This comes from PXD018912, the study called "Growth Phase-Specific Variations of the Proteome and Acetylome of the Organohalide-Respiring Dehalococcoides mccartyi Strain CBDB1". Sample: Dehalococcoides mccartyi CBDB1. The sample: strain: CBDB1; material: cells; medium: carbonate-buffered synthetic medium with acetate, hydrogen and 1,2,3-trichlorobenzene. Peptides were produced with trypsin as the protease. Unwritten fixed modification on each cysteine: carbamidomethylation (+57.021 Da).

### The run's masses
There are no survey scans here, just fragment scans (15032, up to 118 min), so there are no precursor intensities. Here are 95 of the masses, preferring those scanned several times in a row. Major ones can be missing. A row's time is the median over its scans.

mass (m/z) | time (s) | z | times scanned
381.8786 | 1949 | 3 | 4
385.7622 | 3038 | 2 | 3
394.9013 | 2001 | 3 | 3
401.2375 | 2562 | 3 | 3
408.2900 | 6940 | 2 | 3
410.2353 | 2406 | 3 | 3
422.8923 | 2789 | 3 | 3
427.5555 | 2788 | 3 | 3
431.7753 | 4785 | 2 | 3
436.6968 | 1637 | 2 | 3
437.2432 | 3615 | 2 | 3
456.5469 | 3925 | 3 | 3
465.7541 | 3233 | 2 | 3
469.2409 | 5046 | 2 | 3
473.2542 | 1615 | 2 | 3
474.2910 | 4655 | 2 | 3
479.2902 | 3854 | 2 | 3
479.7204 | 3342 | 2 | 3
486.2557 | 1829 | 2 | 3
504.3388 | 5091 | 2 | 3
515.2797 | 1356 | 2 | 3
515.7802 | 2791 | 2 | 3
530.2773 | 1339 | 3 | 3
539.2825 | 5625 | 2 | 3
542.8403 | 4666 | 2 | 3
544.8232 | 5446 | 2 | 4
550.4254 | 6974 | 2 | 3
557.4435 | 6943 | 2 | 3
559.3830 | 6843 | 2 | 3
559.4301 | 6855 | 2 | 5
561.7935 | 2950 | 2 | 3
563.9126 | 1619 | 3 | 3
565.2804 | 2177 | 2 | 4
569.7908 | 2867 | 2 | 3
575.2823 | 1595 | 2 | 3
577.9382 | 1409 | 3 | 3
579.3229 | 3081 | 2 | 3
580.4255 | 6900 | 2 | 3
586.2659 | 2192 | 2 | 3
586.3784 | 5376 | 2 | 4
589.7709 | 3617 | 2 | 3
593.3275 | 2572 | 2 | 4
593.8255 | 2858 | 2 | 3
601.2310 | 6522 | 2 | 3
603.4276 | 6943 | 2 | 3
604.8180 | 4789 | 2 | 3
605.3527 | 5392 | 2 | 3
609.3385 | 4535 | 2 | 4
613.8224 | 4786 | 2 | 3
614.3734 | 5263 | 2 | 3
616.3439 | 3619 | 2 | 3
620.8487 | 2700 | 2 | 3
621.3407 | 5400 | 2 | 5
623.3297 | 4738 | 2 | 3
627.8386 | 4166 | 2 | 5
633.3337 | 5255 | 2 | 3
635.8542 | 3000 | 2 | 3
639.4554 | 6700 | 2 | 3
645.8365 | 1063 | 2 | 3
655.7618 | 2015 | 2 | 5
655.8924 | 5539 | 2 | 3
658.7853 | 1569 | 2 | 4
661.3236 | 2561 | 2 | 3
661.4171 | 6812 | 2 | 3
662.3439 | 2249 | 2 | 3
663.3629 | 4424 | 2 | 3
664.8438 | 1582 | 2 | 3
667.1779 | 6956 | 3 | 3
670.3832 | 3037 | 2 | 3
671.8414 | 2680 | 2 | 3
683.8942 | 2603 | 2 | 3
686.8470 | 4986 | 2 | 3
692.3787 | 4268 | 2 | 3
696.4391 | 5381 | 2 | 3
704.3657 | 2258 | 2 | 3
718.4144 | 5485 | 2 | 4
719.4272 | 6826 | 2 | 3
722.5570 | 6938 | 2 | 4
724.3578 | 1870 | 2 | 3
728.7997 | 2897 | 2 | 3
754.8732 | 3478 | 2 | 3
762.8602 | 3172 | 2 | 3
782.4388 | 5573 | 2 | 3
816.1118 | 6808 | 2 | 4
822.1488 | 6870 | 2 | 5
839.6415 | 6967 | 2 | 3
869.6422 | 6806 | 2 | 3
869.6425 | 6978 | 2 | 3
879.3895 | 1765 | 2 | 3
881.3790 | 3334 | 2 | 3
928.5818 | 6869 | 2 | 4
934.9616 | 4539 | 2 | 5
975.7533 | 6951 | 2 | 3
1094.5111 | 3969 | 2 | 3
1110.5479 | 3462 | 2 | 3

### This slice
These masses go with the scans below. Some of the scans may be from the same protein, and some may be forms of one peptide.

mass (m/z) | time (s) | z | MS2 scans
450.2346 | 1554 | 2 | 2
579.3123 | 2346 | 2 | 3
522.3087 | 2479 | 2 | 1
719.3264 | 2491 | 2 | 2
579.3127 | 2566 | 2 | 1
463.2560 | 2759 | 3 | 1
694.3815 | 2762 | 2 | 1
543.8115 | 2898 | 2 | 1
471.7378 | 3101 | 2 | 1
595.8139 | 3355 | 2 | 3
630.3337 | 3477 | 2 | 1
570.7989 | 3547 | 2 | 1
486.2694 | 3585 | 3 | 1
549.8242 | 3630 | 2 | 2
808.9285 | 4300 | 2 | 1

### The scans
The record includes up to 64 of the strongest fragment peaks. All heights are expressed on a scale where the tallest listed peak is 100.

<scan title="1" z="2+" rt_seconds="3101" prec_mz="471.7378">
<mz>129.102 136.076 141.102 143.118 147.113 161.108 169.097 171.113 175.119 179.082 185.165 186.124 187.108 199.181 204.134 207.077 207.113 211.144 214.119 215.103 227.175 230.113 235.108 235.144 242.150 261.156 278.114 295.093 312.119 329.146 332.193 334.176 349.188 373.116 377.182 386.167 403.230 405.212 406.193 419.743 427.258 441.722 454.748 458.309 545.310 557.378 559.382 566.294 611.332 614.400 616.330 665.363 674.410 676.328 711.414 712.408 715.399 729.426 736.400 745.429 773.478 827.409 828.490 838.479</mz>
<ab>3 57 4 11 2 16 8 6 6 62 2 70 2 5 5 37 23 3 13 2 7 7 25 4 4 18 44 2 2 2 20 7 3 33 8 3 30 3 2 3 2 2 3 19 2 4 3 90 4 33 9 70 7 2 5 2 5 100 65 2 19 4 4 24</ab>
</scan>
What it could be:
* [+43.0058]-YAVYAAGGK, probability 85%
* another sequence or form, probability 15%
From: Probable nicotinate-nucleotide pyrophosphorylase [carboxylating] (nadC, A0A916KN84)
Ion assignments: 147.11 -> y1 +K, 204.13 -> y2 +G, 261.16 -> y3 +G, 332.19 -> y4 +A, 403.23 -> y5 +A, 566.29 -> y6 +Y, 665.36 -> y7 +V, 736.40 -> y8 +A, 207.08 -> b1 +[+43.0058]-Y, 278.11 -> b2 +A, 377.18 -> b3 +V, 129.10 -> y1-H2O, 186.12 -> y2-H2O, 187.11 -> y2-NH3, 179.08 -> a1, 349.19 -> a3, 143.12 -> int(AV-CO), 171.11 -> int(AV), 207.11 -> int(YA-CO), 235.11 -> int(YA), 334.18 -> int(AVY), 405.21 -> int(AVYA), 136.08 -> imm. Y

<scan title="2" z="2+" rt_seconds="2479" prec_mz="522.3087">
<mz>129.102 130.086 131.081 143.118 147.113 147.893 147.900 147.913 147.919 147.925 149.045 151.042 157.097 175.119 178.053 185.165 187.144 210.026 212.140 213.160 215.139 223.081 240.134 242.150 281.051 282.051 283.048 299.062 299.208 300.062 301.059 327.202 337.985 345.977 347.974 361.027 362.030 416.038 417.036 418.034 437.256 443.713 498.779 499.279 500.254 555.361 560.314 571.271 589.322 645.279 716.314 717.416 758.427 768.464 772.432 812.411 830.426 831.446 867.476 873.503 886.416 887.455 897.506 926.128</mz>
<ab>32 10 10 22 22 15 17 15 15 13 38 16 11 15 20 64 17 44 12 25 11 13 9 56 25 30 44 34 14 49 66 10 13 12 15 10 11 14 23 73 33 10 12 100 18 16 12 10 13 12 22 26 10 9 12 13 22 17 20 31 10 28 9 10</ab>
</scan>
What it could be:
* GIGVKEAIEK, probability 75%
* another sequence or form, probability 25%
From: Probable nicotinate-nucleotide pyrophosphorylase [carboxylating] (nadC, A0A916KN84), if the peptide is right
Ion assignments: 147.11 -> y1 +K, 589.32 -> y5, 717.42 -> y6 +K, 873.50 -> y8 +GV, 437.26 -> y8++, 327.20 -> b4, 768.46 -> b8, 897.51 -> b9 +E, 129.10 -> y1-H2O, 130.09 -> y1-NH3, 143.12 -> a2, 299.21 -> a4

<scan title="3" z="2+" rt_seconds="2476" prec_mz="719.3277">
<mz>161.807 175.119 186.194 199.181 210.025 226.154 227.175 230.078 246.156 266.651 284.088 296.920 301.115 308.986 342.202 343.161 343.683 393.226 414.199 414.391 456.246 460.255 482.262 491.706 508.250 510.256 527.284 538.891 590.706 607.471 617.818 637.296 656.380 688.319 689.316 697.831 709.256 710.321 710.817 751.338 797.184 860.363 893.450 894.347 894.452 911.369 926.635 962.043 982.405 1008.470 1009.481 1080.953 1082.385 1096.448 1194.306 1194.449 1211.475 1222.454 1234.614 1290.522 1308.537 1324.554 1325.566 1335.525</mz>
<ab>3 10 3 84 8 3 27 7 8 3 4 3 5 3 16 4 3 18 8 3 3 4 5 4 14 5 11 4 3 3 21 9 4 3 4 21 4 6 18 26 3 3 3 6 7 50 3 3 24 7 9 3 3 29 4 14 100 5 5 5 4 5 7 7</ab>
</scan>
What it could be:
* IIDNACNEDFAR, probability 99%
From: Probable nicotinate-nucleotide pyrophosphorylase [carboxylating] (nadC, A0A916KN84)
Ion assignments: 175.12 -> y1 +R, 246.16 -> y2 +A, 393.23 -> y3 +F, 508.25 -> y4 +D, 637.30 -> y5 +E, 751.34 -> y6 +N, 911.37 -> y7 +C, 982.41 -> y8 +A, 491.71 -> y8++, 1096.45 -> y9 +N, 1211.48 -> y10 +D, 1324.55 -> y11 +I, 227.18 -> b2 +II, 342.20 -> b3 +D, 456.25 -> b4 +N, 527.28 -> b5 +A, 894.35 -> y7-NH3, 1194.45 -> y10-NH3, 510.26 -> b5-NH3, 199.18 -> a2, 710.32 -> prec-H2O++, 710.82 -> prec-NH3++, 230.08 -> int(DN), 301.12 -> int(DNA), 343.16 -> int(IDN), 414.20 -> int(IDNA), 1325.57 -> y11 iso1

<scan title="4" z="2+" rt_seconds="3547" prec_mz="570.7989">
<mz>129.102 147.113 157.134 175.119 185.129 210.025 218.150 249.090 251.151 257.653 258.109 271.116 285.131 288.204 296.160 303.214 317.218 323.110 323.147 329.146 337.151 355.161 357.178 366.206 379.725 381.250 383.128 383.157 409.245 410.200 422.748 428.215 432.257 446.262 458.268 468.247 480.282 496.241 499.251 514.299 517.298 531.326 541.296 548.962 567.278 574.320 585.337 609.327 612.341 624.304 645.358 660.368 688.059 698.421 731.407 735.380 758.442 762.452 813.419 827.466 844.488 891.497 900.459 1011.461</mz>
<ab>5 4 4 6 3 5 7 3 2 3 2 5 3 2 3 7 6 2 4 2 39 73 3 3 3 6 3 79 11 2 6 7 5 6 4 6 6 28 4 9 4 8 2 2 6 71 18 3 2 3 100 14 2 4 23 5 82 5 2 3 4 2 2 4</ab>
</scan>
What it could be:
* [-17.0265]-QDGVLAGAEVAK, probability 99%
From: Probable nicotinate-nucleotide pyrophosphorylase [carboxylating] (nadC, A0A916KN84)
Ion assignments: 147.11 -> y1 +K, 218.15 -> y2 +A, 317.22 -> y3 +V, 446.26 -> y4 +E, 517.30 -> y5 +A, 574.32 -> y6 +G, 645.36 -> y7 +A, 758.44 -> y8 +L, 379.73 -> y8++, 383.16 -> b4, 496.24 -> b5 +L, 567.28 -> b6 +A, 624.30 -> b7 +G, 129.10 -> y1-H2O, 355.16 -> a4, 468.25 -> a5, 157.13 -> int(LA-CO), 185.13 -> int(LA), 258.11 -> int(GAE), 329.15 -> int(AGAE), 357.18 -> int(GAEV)

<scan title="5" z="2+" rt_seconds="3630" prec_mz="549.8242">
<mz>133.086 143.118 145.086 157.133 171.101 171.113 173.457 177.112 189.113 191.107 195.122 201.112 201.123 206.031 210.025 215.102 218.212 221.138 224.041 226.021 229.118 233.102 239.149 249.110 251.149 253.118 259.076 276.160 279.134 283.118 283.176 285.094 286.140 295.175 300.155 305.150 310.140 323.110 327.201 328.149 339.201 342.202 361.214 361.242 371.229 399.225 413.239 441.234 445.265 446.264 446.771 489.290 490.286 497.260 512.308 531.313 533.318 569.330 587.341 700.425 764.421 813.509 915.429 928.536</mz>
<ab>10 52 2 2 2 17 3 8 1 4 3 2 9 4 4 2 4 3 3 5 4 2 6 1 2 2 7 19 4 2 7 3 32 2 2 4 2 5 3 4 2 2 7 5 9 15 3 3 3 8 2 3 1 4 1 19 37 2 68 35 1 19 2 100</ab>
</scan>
What it could be:
* AVDIIPETIK, probability 99%
From: Probable nicotinate-nucleotide pyrophosphorylase [carboxylating] (nadC, A0A916KN84)
Ion assignments: 361.24 -> y3 +TIK, 490.29 -> y4 +E, 587.34 -> y5 +P, 700.43 -> y6 +I, 813.51 -> y7 +I, 928.54 -> y8 +D, 171.11 -> b2 +AV, 286.14 -> b3 +D, 399.23 -> b4 +I, 512.31 -> b5 +I, 569.33 -> y5-H2O, 342.20 -> y6-NH3++, 143.12 -> a2, 371.23 -> a4, 201.12 -> int(DI-CO), 215.10 -> int(VD), 229.12 -> int(DI), 310.14 -> int(PET-H2O), 328.15 -> int(PET), 441.23 -> int(IPET)

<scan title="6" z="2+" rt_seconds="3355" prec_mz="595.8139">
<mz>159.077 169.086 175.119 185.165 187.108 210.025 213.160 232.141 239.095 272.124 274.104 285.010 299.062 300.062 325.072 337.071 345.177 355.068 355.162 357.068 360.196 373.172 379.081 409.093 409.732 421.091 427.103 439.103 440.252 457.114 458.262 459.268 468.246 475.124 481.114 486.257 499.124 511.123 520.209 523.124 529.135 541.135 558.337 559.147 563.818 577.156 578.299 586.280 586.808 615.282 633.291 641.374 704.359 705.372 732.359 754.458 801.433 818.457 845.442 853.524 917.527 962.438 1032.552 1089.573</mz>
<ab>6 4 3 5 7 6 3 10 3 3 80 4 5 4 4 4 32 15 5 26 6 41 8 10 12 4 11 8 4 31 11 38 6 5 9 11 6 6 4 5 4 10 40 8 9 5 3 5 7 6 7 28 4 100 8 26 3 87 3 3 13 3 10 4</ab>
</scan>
What it could be:
* TGDVIM[+15.9949]VLNGR, probability 99%
From: Probable nicotinate-nucleotide pyrophosphorylase [carboxylating] (nadC, A0A916KN84)
Ion assignments: 175.12 -> y1 +R, 232.14 -> y2 +G, 459.27 -> y4 +LN, 558.34 -> y5 +V, 705.37 -> y6 +M[+15.9949], 818.46 -> y7 +I, 409.73 -> y7++, 917.53 -> y8 +V, 1032.55 -> y9 +D, 1089.57 -> y10 +G, 159.08 -> b2 +TG, 274.10 -> b3 +D, 373.17 -> b4 +V, 486.26 -> b5 +I, 633.29 -> b6 +M[+15.9949], 732.36 -> b7 +V, 845.44 -> b8 +L, 641.37 -> y6-CH4SO, 754.46 -> y7-CH4SO, 801.43 -> y7-NH3, 853.52 -> y8-CH4SO, 355.16 -> b4-H2O, 468.25 -> b5-H2O, 615.28 -> b6-H2O, 345.18 -> a4, 458.26 -> a5, 563.82 -> prec-CH4SO++, 586.81 -> prec-H2O++, 185.17 -> int(VI-CO), 213.16 -> int(VI), 272.12 -> int(GDV), 360.20 -> int(VIM[+15.9949])

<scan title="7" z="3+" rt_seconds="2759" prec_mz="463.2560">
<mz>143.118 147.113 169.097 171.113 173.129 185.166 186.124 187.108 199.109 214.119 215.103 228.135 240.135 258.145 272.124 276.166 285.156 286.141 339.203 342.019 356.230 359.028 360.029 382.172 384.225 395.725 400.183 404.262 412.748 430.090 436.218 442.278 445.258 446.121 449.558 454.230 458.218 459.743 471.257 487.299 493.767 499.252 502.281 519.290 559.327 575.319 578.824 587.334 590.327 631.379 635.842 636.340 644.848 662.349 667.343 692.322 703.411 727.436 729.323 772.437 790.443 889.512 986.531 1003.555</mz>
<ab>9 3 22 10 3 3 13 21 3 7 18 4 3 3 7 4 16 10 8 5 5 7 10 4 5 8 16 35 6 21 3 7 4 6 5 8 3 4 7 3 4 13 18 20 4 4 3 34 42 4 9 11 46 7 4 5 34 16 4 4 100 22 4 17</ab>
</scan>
What it could be:
* VDGLNVSLADTRK, probability 99%
From: Probable nicotinate-nucleotide pyrophosphorylase [carboxylating] (nadC, A0A916KN84)
Ion assignments: 147.11 -> y1 +K, 404.26 -> y3 +TR, 519.29 -> y4 +D, 590.33 -> y5 +A, 703.41 -> y6 +L, 790.44 -> y7 +S, 395.73 -> y7++, 889.51 -> y8 +V, 445.26 -> y8++, 1003.56 -> y9 +N, 502.28 -> y9++, 587.33 -> y11++ +GL, 644.85 -> y12++ +D, 215.10 -> b2 +VD, 272.12 -> b3 +G, 499.25 -> b5 +LN, 772.44 -> y7-H2O, 986.53 -> y9-NH3, 493.77 -> y9-NH3++, 578.82 -> y11-NH3++, 635.84 -> y12-H2O++, 636.34 -> y12-NH3++, 667.34 -> b7-H2O, 187.11 -> a2, 471.26 -> a5, 143.12 -> int(GL-CO), 171.11 -> int(GL), 186.12 -> int(NV-CO), 214.12 -> int(NV), 228.14 -> int(LN), 285.16 -> int(GLN), 286.14 -> int(DGL), 384.23 -> int(GLNV), 400.18 -> int(DGLN)

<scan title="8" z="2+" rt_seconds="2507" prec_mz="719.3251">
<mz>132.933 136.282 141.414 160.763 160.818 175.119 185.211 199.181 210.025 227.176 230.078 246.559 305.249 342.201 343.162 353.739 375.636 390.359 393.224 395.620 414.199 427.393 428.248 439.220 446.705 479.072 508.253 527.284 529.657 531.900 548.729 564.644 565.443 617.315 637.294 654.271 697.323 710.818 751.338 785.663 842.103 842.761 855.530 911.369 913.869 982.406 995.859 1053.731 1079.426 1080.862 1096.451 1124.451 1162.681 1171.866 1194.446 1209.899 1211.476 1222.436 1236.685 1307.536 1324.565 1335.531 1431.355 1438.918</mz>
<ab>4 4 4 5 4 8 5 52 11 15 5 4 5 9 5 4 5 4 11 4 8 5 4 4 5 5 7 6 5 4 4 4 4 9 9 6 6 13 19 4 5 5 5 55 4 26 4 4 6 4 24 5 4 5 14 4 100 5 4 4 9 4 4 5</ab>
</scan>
The same precursor as scan 3. The peaks in common include scan 3's y4, y5, y6, y7, y8, y9, y10 and y11.
What it could be:
* IIDNACNEDFAR, probability 99%
From: Probable nicotinate-nucleotide pyrophosphorylase [carboxylating] (nadC, A0A916KN84)
Ion assignments: 175.12 -> y1 +R, 393.22 -> y3 +FA, 508.25 -> y4 +D, 637.29 -> y5 +E, 751.34 -> y6 +N, 911.37 -> y7 +C, 982.41 -> y8 +A, 1096.45 -> y9 +N, 548.73 -> y9++, 1211.48 -> y10 +D, 1324.57 -> y11 +I, 227.18 -> b2 +II, 342.20 -> b3 +D, 527.28 -> b5 +NA, 1079.43 -> y9-NH3, 1194.45 -> y10-NH3, 1307.54 -> y11-NH3, 654.27 -> y11-NH3++, 439.22 -> b4-NH3, 199.18 -> a2, 710.82 -> prec-NH3++, 230.08 -> int(DN), 343.16 -> int(IDN), 414.20 -> int(IDNA)

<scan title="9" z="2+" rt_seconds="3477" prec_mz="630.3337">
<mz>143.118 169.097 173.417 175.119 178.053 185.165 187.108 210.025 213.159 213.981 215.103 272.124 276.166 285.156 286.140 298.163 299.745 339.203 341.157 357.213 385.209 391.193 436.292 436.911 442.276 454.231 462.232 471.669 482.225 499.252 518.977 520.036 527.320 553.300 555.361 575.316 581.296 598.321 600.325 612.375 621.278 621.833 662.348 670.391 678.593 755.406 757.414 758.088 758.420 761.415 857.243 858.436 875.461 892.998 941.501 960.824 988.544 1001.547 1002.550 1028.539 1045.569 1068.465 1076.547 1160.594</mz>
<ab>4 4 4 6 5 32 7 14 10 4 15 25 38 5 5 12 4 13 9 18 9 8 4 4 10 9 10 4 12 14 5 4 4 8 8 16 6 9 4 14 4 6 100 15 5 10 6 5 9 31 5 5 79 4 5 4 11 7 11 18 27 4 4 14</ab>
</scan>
Compared with scan 7, the neutral mass is about 128.09 Da lighter. Shared peaks include that scan's b2, b3 and b5. Moved by the same mass: that scan's y3 to 276.17 (y2 here), y4 to 391.19 (y3 here), y5 to 462.23 (y4 here), y6 to 575.32 (y5 here), y7 to 662.35 (y6 here).
What it could be:
* VDGLNVSLADTR, probability 99%
From: Probable nicotinate-nucleotide pyrophosphorylase [carboxylating] (nadC, A0A916KN84)
Ion assignments: 175.12 -> y1 +R, 276.17 -> y2 +T, 391.19 -> y3 +D, 462.23 -> y4 +A, 575.32 -> y5 +L, 662.35 -> y6 +S, 761.42 -> y7 +V, 875.46 -> y8 +N, 988.54 -> y9 +L, 1045.57 -> y10 +G, 1160.59 -> y11 +D, 215.10 -> b2 +VD, 272.12 -> b3 +G, 385.21 -> b4 +L, 499.25 -> b5 +N, 598.32 -> b6 +V, 858.44 -> y8-NH3, 1028.54 -> y10-NH3, 482.23 -> b5-NH3, 581.30 -> b6-NH3, 187.11 -> a2, 357.21 -> a4, 285.16 -> int(GLN), 286.14 -> int(DGL)

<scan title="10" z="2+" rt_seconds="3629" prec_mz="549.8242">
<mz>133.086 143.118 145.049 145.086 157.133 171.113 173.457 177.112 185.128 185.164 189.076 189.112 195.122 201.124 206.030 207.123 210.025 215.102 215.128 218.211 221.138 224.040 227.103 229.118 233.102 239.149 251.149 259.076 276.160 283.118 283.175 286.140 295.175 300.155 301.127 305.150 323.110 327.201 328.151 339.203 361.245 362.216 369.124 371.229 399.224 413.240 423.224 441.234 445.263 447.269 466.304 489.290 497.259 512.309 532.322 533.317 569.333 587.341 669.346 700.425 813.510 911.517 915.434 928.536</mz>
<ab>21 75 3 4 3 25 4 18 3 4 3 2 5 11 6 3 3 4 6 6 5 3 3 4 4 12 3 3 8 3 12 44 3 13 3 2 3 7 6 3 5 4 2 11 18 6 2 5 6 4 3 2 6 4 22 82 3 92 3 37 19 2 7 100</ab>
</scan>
The same precursor as scan 5 and at about the same time. The peaks in common include scan 5's b3, b4, b5, y3, y5, y6, y7 and y8.
What it could be:
* AVDIIPETIK, probability 99%
From: Probable nicotinate-nucleotide pyrophosphorylase [carboxylating] (nadC, A0A916KN84)
Ion assignments: 361.25 -> y3 +TIK, 587.34 -> y5 +PE, 700.43 -> y6 +I, 813.51 -> y7 +I, 928.54 -> y8 +D, 171.11 -> b2 +AV, 286.14 -> b3 +D, 399.22 -> b4 +I, 512.31 -> b5 +I, 569.33 -> y5-H2O, 911.52 -> y8-NH3, 143.12 -> a2, 371.23 -> a4, 201.12 -> int(DI-CO), 215.10 -> int(VD), 227.10 -> int(PE), 229.12 -> int(DI), 328.15 -> int(PET), 441.23 -> int(IPET)

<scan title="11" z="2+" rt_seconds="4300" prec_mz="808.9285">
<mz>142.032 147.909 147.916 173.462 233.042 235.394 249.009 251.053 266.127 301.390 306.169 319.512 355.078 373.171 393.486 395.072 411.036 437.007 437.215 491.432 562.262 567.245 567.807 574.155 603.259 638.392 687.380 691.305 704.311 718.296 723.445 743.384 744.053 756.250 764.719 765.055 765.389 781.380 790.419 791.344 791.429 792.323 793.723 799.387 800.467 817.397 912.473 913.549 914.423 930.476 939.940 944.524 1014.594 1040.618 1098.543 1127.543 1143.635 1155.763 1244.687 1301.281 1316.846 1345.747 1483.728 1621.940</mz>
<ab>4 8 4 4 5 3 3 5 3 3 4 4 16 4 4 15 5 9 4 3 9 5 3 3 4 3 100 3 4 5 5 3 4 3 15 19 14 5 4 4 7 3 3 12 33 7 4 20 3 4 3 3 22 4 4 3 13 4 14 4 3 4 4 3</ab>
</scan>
What it could be:
* GDVTTETLIPSSLAGR, probability 90%
From: Probable nicotinate-nucleotide pyrophosphorylase [carboxylating] (nadC, A0A916KN84)
Ion assignments: 687.38 -> y7, 800.47 -> y8 +I, 913.55 -> y9 +L, 1014.59 -> y10 +T, 1143.64 -> y11 +E, 1244.69 -> y12 +T, 1345.75 -> y13 +T, 373.17 -> b4, 603.26 -> b6 +TE, 704.31 -> b7 +T, 817.40 -> b8 +L, 930.48 -> b9 +I, 799.39 -> b8-H2O, 912.47 -> b9-H2O

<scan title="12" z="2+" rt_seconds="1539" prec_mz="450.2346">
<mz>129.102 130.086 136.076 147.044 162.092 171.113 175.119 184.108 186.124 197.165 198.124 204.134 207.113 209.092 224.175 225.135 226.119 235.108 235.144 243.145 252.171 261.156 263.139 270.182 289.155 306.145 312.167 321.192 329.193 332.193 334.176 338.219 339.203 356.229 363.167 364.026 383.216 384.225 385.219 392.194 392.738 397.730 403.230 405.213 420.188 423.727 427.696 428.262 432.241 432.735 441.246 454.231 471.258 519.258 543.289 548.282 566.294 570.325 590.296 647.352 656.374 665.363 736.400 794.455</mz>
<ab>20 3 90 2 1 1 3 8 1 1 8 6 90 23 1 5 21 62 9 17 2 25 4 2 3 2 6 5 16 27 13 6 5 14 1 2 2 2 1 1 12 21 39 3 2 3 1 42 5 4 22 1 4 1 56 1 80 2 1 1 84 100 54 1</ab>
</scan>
Against scan 1, this peptide measures about 43.01 Da lighter. Recurring here: scan 1's y2, y3, y4, y5, y6, y7 and y8. Shifted by that mass: that scan's b2 to 235.11, b3 to 334.18.
What it could be:
* YAVYAAGGK, probability 99%
From: Probable nicotinate-nucleotide pyrophosphorylase [carboxylating] (nadC, A0A916KN84)
Ion assignments: 204.13 -> y2 +GK, 261.16 -> y3 +G, 332.19 -> y4 +A, 403.23 -> y5 +A, 566.29 -> y6 +Y, 665.36 -> y7 +V, 736.40 -> y8 +A, 235.11 -> b2 +YA, 334.18 -> b3 +V, 129.10 -> y1-H2O, 130.09 -> y1-NH3, 186.12 -> y2-H2O, 207.11 -> a2, 171.11 -> int(AV), 235.14 -> int(VY-CO), 263.14 -> int(VY), 306.15 -> int(YAA), 363.17 -> int(YAAG), 405.21 -> int(AVYA), 136.08 -> imm. Y
Probable second peptide in the scan: NKLDVPGR, 2+, precursor 449.76. Ions: 175.12 -> y1, 243.15 -> b2, 329.19 -> y3, 356.23 -> b3, 428.26 -> y4, 471.26 -> b4, 543.29 -> y5, 570.33 -> b5, 656.37 -> y6

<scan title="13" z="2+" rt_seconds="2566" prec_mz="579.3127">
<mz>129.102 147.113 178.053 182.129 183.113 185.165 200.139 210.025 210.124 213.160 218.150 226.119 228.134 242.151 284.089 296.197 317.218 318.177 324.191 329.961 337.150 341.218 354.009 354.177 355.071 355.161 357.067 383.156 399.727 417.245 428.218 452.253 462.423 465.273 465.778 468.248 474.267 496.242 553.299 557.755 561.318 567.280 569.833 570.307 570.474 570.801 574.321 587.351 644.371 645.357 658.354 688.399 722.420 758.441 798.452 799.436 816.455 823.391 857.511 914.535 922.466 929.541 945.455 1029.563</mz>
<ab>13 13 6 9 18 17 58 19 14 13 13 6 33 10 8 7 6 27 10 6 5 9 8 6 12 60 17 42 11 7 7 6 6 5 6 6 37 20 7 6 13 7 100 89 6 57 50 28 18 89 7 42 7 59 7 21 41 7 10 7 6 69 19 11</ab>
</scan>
Compared with scan 4, this peptide measures about 17.03 Da heavier. Recurring here: scan 4's y1, y2, y3, y6, y7 and y8.
What it could be:
* QDGVLAGAEVAK, probability 99%
From: Probable nicotinate-nucleotide pyrophosphorylase [carboxylating] (nadC, A0A916KN84)
Ion assignments: 147.11 -> y1 +K, 218.15 -> y2 +A, 317.22 -> y3 +V, 574.32 -> y6 +GAE, 645.36 -> y7 +A, 758.44 -> y8 +L, 857.51 -> y9 +V, 914.54 -> y10 +G, 1029.56 -> y11 +D, 129.10 -> y1-H2O, 200.14 -> y2-H2O, 284.09 -> b3-NH3, 383.16 -> b4-NH3, 496.24 -> b5-NH3, 567.28 -> b6-NH3, 823.39 -> b9-H2O, 922.47 -> b10-H2O, 570.31 -> prec-H2O++, 570.80 -> prec-NH3++, 242.15 -> int(LAG)
Probable second peptide in the scan: QVIQTLGVGNK, 2+, precursor 578.84. Ions: 228.13 -> b2, 318.18 -> y3, 341.22 -> b3, 417.25 -> y4, 474.27 -> y5, 587.35 -> y6, 688.40 -> y7, 816.46 -> y8, 929.54 -> y9

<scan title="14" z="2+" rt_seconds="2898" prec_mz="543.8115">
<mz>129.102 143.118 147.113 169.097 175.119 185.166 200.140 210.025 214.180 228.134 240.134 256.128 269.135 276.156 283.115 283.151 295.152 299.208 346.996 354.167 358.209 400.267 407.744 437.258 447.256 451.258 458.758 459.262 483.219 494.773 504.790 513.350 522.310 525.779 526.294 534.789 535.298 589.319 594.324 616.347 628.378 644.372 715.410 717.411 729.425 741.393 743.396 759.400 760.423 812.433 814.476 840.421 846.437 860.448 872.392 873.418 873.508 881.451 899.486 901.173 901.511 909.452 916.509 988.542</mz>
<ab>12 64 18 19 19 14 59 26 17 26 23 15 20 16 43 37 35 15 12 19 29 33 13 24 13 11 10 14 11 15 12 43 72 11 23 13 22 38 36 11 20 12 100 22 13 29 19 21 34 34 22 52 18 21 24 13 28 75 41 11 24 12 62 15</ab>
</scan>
What it could be:
* GIGVK[+43.0058]EAIEK, probability 90%
From: Probable nicotinate-nucleotide pyrophosphorylase [carboxylating] (nadC, A0A916KN84)
Ion assignments: 147.11 -> y1 +K, 276.16 -> y2 +E, 589.32 -> y5 +EAI, 760.42 -> y6 +K[+43.0058], 916.51 -> y8 +GV, 458.76 -> y8++, 228.13 -> b3 +GIG, 129.10 -> y1-H2O, 743.40 -> y6-NH3, 899.49 -> y8-NH3, 143.12 -> a2, 200.14 -> a3, 535.30 -> prec-NH3++

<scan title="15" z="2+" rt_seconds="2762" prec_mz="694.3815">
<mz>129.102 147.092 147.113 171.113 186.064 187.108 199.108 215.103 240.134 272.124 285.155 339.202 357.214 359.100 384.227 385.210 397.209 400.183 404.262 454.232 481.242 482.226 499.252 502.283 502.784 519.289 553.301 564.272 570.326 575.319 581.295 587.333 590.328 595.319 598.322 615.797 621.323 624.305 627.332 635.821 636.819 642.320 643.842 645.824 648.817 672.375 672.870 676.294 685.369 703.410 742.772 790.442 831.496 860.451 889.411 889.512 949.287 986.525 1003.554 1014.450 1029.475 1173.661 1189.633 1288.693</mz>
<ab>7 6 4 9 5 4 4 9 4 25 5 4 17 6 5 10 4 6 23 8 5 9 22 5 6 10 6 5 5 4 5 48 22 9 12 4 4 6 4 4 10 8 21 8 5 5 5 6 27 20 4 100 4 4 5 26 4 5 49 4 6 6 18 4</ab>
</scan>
Same neutral mass as scan 7, at another charge and at about the same time. The peaks in common include scan 7's y4, y5, y6, y7, y8, y9, y9++ and y11++.
What it could be:
* VDGLNVSLADTRK, probability 99%
From: Probable nicotinate-nucleotide pyrophosphorylase [carboxylating] (nadC, A0A916KN84)
Ion assignments: 147.11 -> y1 +K, 404.26 -> y3 +TR, 519.29 -> y4 +D, 590.33 -> y5 +A, 703.41 -> y6 +L, 790.44 -> y7 +S, 889.51 -> y8 +V, 1003.55 -> y9 +N, 502.28 -> y9++, 1173.66 -> y11 +GL, 587.33 -> y11++, 1288.69 -> y12 +D, 215.10 -> b2 +VD, 272.12 -> b3 +G, 385.21 -> b4 +L, 499.25 -> b5 +N, 598.32 -> b6 +V, 621.32 -> b12++, 129.10 -> y1-H2O, 986.53 -> y9-NH3, 481.24 -> b5-H2O, 482.23 -> b5-NH3, 581.30 -> b6-NH3, 187.11 -> a2, 357.21 -> a4, 570.33 -> a6, 685.37 -> prec-H2O++, 171.11 -> int(GL), 285.16 -> int(GLN), 384.23 -> int(GLNV), 400.18 -> int(DGLN), 502.78 -> y9++ iso1

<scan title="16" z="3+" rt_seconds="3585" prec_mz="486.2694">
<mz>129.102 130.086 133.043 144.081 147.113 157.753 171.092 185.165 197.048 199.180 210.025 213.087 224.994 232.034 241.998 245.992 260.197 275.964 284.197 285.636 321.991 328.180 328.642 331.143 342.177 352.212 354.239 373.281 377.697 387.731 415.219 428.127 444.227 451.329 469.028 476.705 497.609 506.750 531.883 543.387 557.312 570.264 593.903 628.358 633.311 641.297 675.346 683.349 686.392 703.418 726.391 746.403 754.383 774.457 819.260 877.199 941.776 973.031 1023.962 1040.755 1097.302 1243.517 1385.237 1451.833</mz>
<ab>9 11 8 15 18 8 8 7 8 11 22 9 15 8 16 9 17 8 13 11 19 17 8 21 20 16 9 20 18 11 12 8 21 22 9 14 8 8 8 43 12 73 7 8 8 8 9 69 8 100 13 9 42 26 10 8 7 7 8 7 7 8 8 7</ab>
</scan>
What it could be:
* SNRPDLACGILIK, probability 99%
From: Probable nicotinate-nucleotide pyrophosphorylase [carboxylating] (nadC, A0A916KN84)
Ion assignments: 147.11 -> y1 +K, 260.20 -> y2 +I, 373.28 -> y3 +L, 543.39 -> y5 +GI, 703.42 -> y6 +C, 352.21 -> y6++, 774.46 -> y7 +A, 387.73 -> y7++, 628.36 -> y11++, 570.26 -> b5, 285.64 -> b5++, 683.35 -> b6 +L, 342.18 -> b6++, 754.38 -> b7 +A, 377.70 -> b7++, 129.10 -> y1-H2O, 130.09 -> y1-NH3, 686.39 -> y6-NH3, 726.39 -> a7, 213.09 -> int(PD), 284.20 -> int(GIL), 331.14 -> int(CGI), 444.23 -> int(CGIL), 133.04 -> imm. C(cam)

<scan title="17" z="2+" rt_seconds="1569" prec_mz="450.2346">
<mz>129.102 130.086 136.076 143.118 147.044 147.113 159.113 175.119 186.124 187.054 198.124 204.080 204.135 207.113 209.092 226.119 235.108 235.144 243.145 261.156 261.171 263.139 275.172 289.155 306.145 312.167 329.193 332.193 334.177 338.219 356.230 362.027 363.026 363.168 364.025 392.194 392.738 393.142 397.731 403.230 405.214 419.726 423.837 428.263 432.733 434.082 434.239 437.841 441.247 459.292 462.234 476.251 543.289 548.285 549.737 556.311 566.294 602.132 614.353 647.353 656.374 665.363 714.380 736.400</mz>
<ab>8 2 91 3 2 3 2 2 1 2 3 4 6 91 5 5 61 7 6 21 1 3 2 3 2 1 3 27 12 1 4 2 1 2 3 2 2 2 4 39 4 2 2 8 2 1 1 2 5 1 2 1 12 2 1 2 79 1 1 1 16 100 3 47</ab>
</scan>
The same precursor as scan 12. Shared peaks include scan 12's b3, y2, y3, y4, y5, y6, y7 and y8.
What it could be:
* YAVYAAGGK, probability 99%
From: Probable nicotinate-nucleotide pyrophosphorylase [carboxylating] (nadC, A0A916KN84)
Ion assignments: 147.11 -> y1 +K, 204.14 -> y2 +G, 261.16 -> y3 +G, 332.19 -> y4 +A, 403.23 -> y5 +A, 566.29 -> y6 +Y, 665.36 -> y7 +V, 736.40 -> y8 +A, 235.11 -> b2 +YA, 334.18 -> b3 +V, 129.10 -> y1-H2O, 130.09 -> y1-NH3, 186.12 -> y2-H2O, 243.15 -> y3-H2O, 207.11 -> a2, 235.14 -> int(VY-CO), 263.14 -> int(VY), 306.15 -> int(YAA), 363.17 -> int(YAAG), 405.21 -> int(AVYA), 136.08 -> imm. Y

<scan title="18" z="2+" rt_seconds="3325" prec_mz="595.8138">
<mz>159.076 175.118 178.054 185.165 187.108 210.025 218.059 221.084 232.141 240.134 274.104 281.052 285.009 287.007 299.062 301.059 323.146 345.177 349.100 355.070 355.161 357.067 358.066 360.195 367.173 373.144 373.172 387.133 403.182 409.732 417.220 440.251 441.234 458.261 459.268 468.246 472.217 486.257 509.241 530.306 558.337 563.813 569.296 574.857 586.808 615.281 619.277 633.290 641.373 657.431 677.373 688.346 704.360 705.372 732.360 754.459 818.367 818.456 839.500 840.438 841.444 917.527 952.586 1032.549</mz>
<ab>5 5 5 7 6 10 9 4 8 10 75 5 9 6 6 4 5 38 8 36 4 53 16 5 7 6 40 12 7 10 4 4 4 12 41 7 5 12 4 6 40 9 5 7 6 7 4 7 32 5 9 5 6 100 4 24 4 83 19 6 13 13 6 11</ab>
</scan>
Same precursor as scan 6. Recurring here: scan 6's y2, y4, y5, y6, y7, y7++, y8 and y9.
What it could be:
* TGDVIM[+15.9949]VLNGR, probability 99%
From: Probable nicotinate-nucleotide pyrophosphorylase [carboxylating] (nadC, A0A916KN84)
Ion assignments: 175.12 -> y1 +R, 232.14 -> y2 +G, 459.27 -> y4 +LN, 558.34 -> y5 +V, 705.37 -> y6 +M[+15.9949], 818.46 -> y7 +I, 409.73 -> y7++, 917.53 -> y8 +V, 1032.55 -> y9 +D, 159.08 -> b2 +TG, 274.10 -> b3 +D, 373.17 -> b4 +V, 486.26 -> b5 +I, 633.29 -> b6 +M[+15.9949], 732.36 -> b7 +V, 641.37 -> y6-CH4SO, 688.35 -> y6-NH3, 754.46 -> y7-CH4SO, 355.16 -> b4-H2O, 468.25 -> b5-H2O, 569.30 -> b6-CH4SO, 615.28 -> b6-H2O, 345.18 -> a4, 458.26 -> a5, 563.81 -> prec-CH4SO++, 586.81 -> prec-H2O++, 360.20 -> int(VIM[+15.9949])

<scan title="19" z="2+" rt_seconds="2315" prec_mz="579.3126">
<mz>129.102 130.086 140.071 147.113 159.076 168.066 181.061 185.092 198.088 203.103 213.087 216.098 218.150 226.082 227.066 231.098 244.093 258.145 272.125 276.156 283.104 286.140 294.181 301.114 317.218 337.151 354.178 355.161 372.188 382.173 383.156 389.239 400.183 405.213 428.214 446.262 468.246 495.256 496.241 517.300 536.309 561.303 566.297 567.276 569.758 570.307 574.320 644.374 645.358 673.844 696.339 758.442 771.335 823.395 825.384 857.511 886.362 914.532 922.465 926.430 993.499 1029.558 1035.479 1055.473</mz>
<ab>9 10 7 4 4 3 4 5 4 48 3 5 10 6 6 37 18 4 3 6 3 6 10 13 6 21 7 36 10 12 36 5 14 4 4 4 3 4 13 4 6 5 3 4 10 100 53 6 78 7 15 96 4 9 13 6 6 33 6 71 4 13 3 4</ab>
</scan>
Same precursor as scan 13, but 4 min earlier. Shared peaks include scan 13's y2, y3, y6, y7, y8, y9, y10 and y11.
What it could be:
* QDGVLAGAEVAK, probability 99%
From: Probable nicotinate-nucleotide pyrophosphorylase [carboxylating] (nadC, A0A916KN84)
Ion assignments: 147.11 -> y1 +K, 218.15 -> y2 +A, 317.22 -> y3 +V, 446.26 -> y4 +E, 517.30 -> y5 +A, 574.32 -> y6 +G, 645.36 -> y7 +A, 758.44 -> y8 +L, 857.51 -> y9 +V, 914.53 -> y10 +G, 1029.56 -> y11 +D, 244.09 -> b2 +QD, 301.11 -> b3 +G, 400.18 -> b4 +V, 129.10 -> y1-H2O, 130.09 -> y1-NH3, 226.08 -> b2-H2O, 227.07 -> b2-NH3, 283.10 -> b3-H2O, 382.17 -> b4-H2O, 383.16 -> b4-NH3, 495.26 -> b5-H2O, 496.24 -> b5-NH3, 566.30 -> b6-H2O, 567.28 -> b6-NH3, 823.40 -> b9-H2O, 922.47 -> b10-H2O, 993.50 -> b11-H2O, 216.10 -> a2, 372.19 -> a4, 570.31 -> prec-H2O++, 272.13 -> int(DGV)

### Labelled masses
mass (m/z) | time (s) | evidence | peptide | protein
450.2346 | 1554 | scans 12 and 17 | YAVYAAGGK | nadC
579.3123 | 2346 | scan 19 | QDGVLAGAEVAK | nadC
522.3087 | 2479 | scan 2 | GIGVKEAIEK (uncertain) | nadC, if the peptide is right
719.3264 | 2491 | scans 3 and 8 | IIDNACNEDFAR | nadC
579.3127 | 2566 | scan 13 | QDGVLAGAEVAK | nadC
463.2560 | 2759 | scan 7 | VDGLNVSLADTRK | nadC
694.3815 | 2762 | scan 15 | VDGLNVSLADTRK | nadC
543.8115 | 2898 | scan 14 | GIGVK[+43.0058]EAIEK | nadC
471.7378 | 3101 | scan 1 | [+43.0058]-YAVYAAGGK | nadC
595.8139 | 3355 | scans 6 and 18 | TGDVIM[+15.9949]VLNGR | nadC
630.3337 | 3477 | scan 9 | VDGLNVSLADTR | nadC
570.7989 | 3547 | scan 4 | [-17.0265]-QDGVLAGAEVAK | nadC
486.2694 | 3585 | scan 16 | SNRPDLACGILIK | nadC
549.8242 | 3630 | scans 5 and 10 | AVDIIPETIK | nadC
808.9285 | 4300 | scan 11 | GDVTTETLIPSSLAGR | nadC

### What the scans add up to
- Scans 1, 3, 4, 5, 6, 7, 8, 9, 10, 11, 12, 13, 14, 15, 16, 17, 18 and 19: 10 peptides of Probable nicotinate-nucleotide pyrophosphorylase [carboxylating] (nadC, A0A916KN84). These scans cover residues 9-36, 43-54, 78-88, 120-132, 143-164, 175-184 and 228-237 of its 286 residues. Scan 2 may belong here too.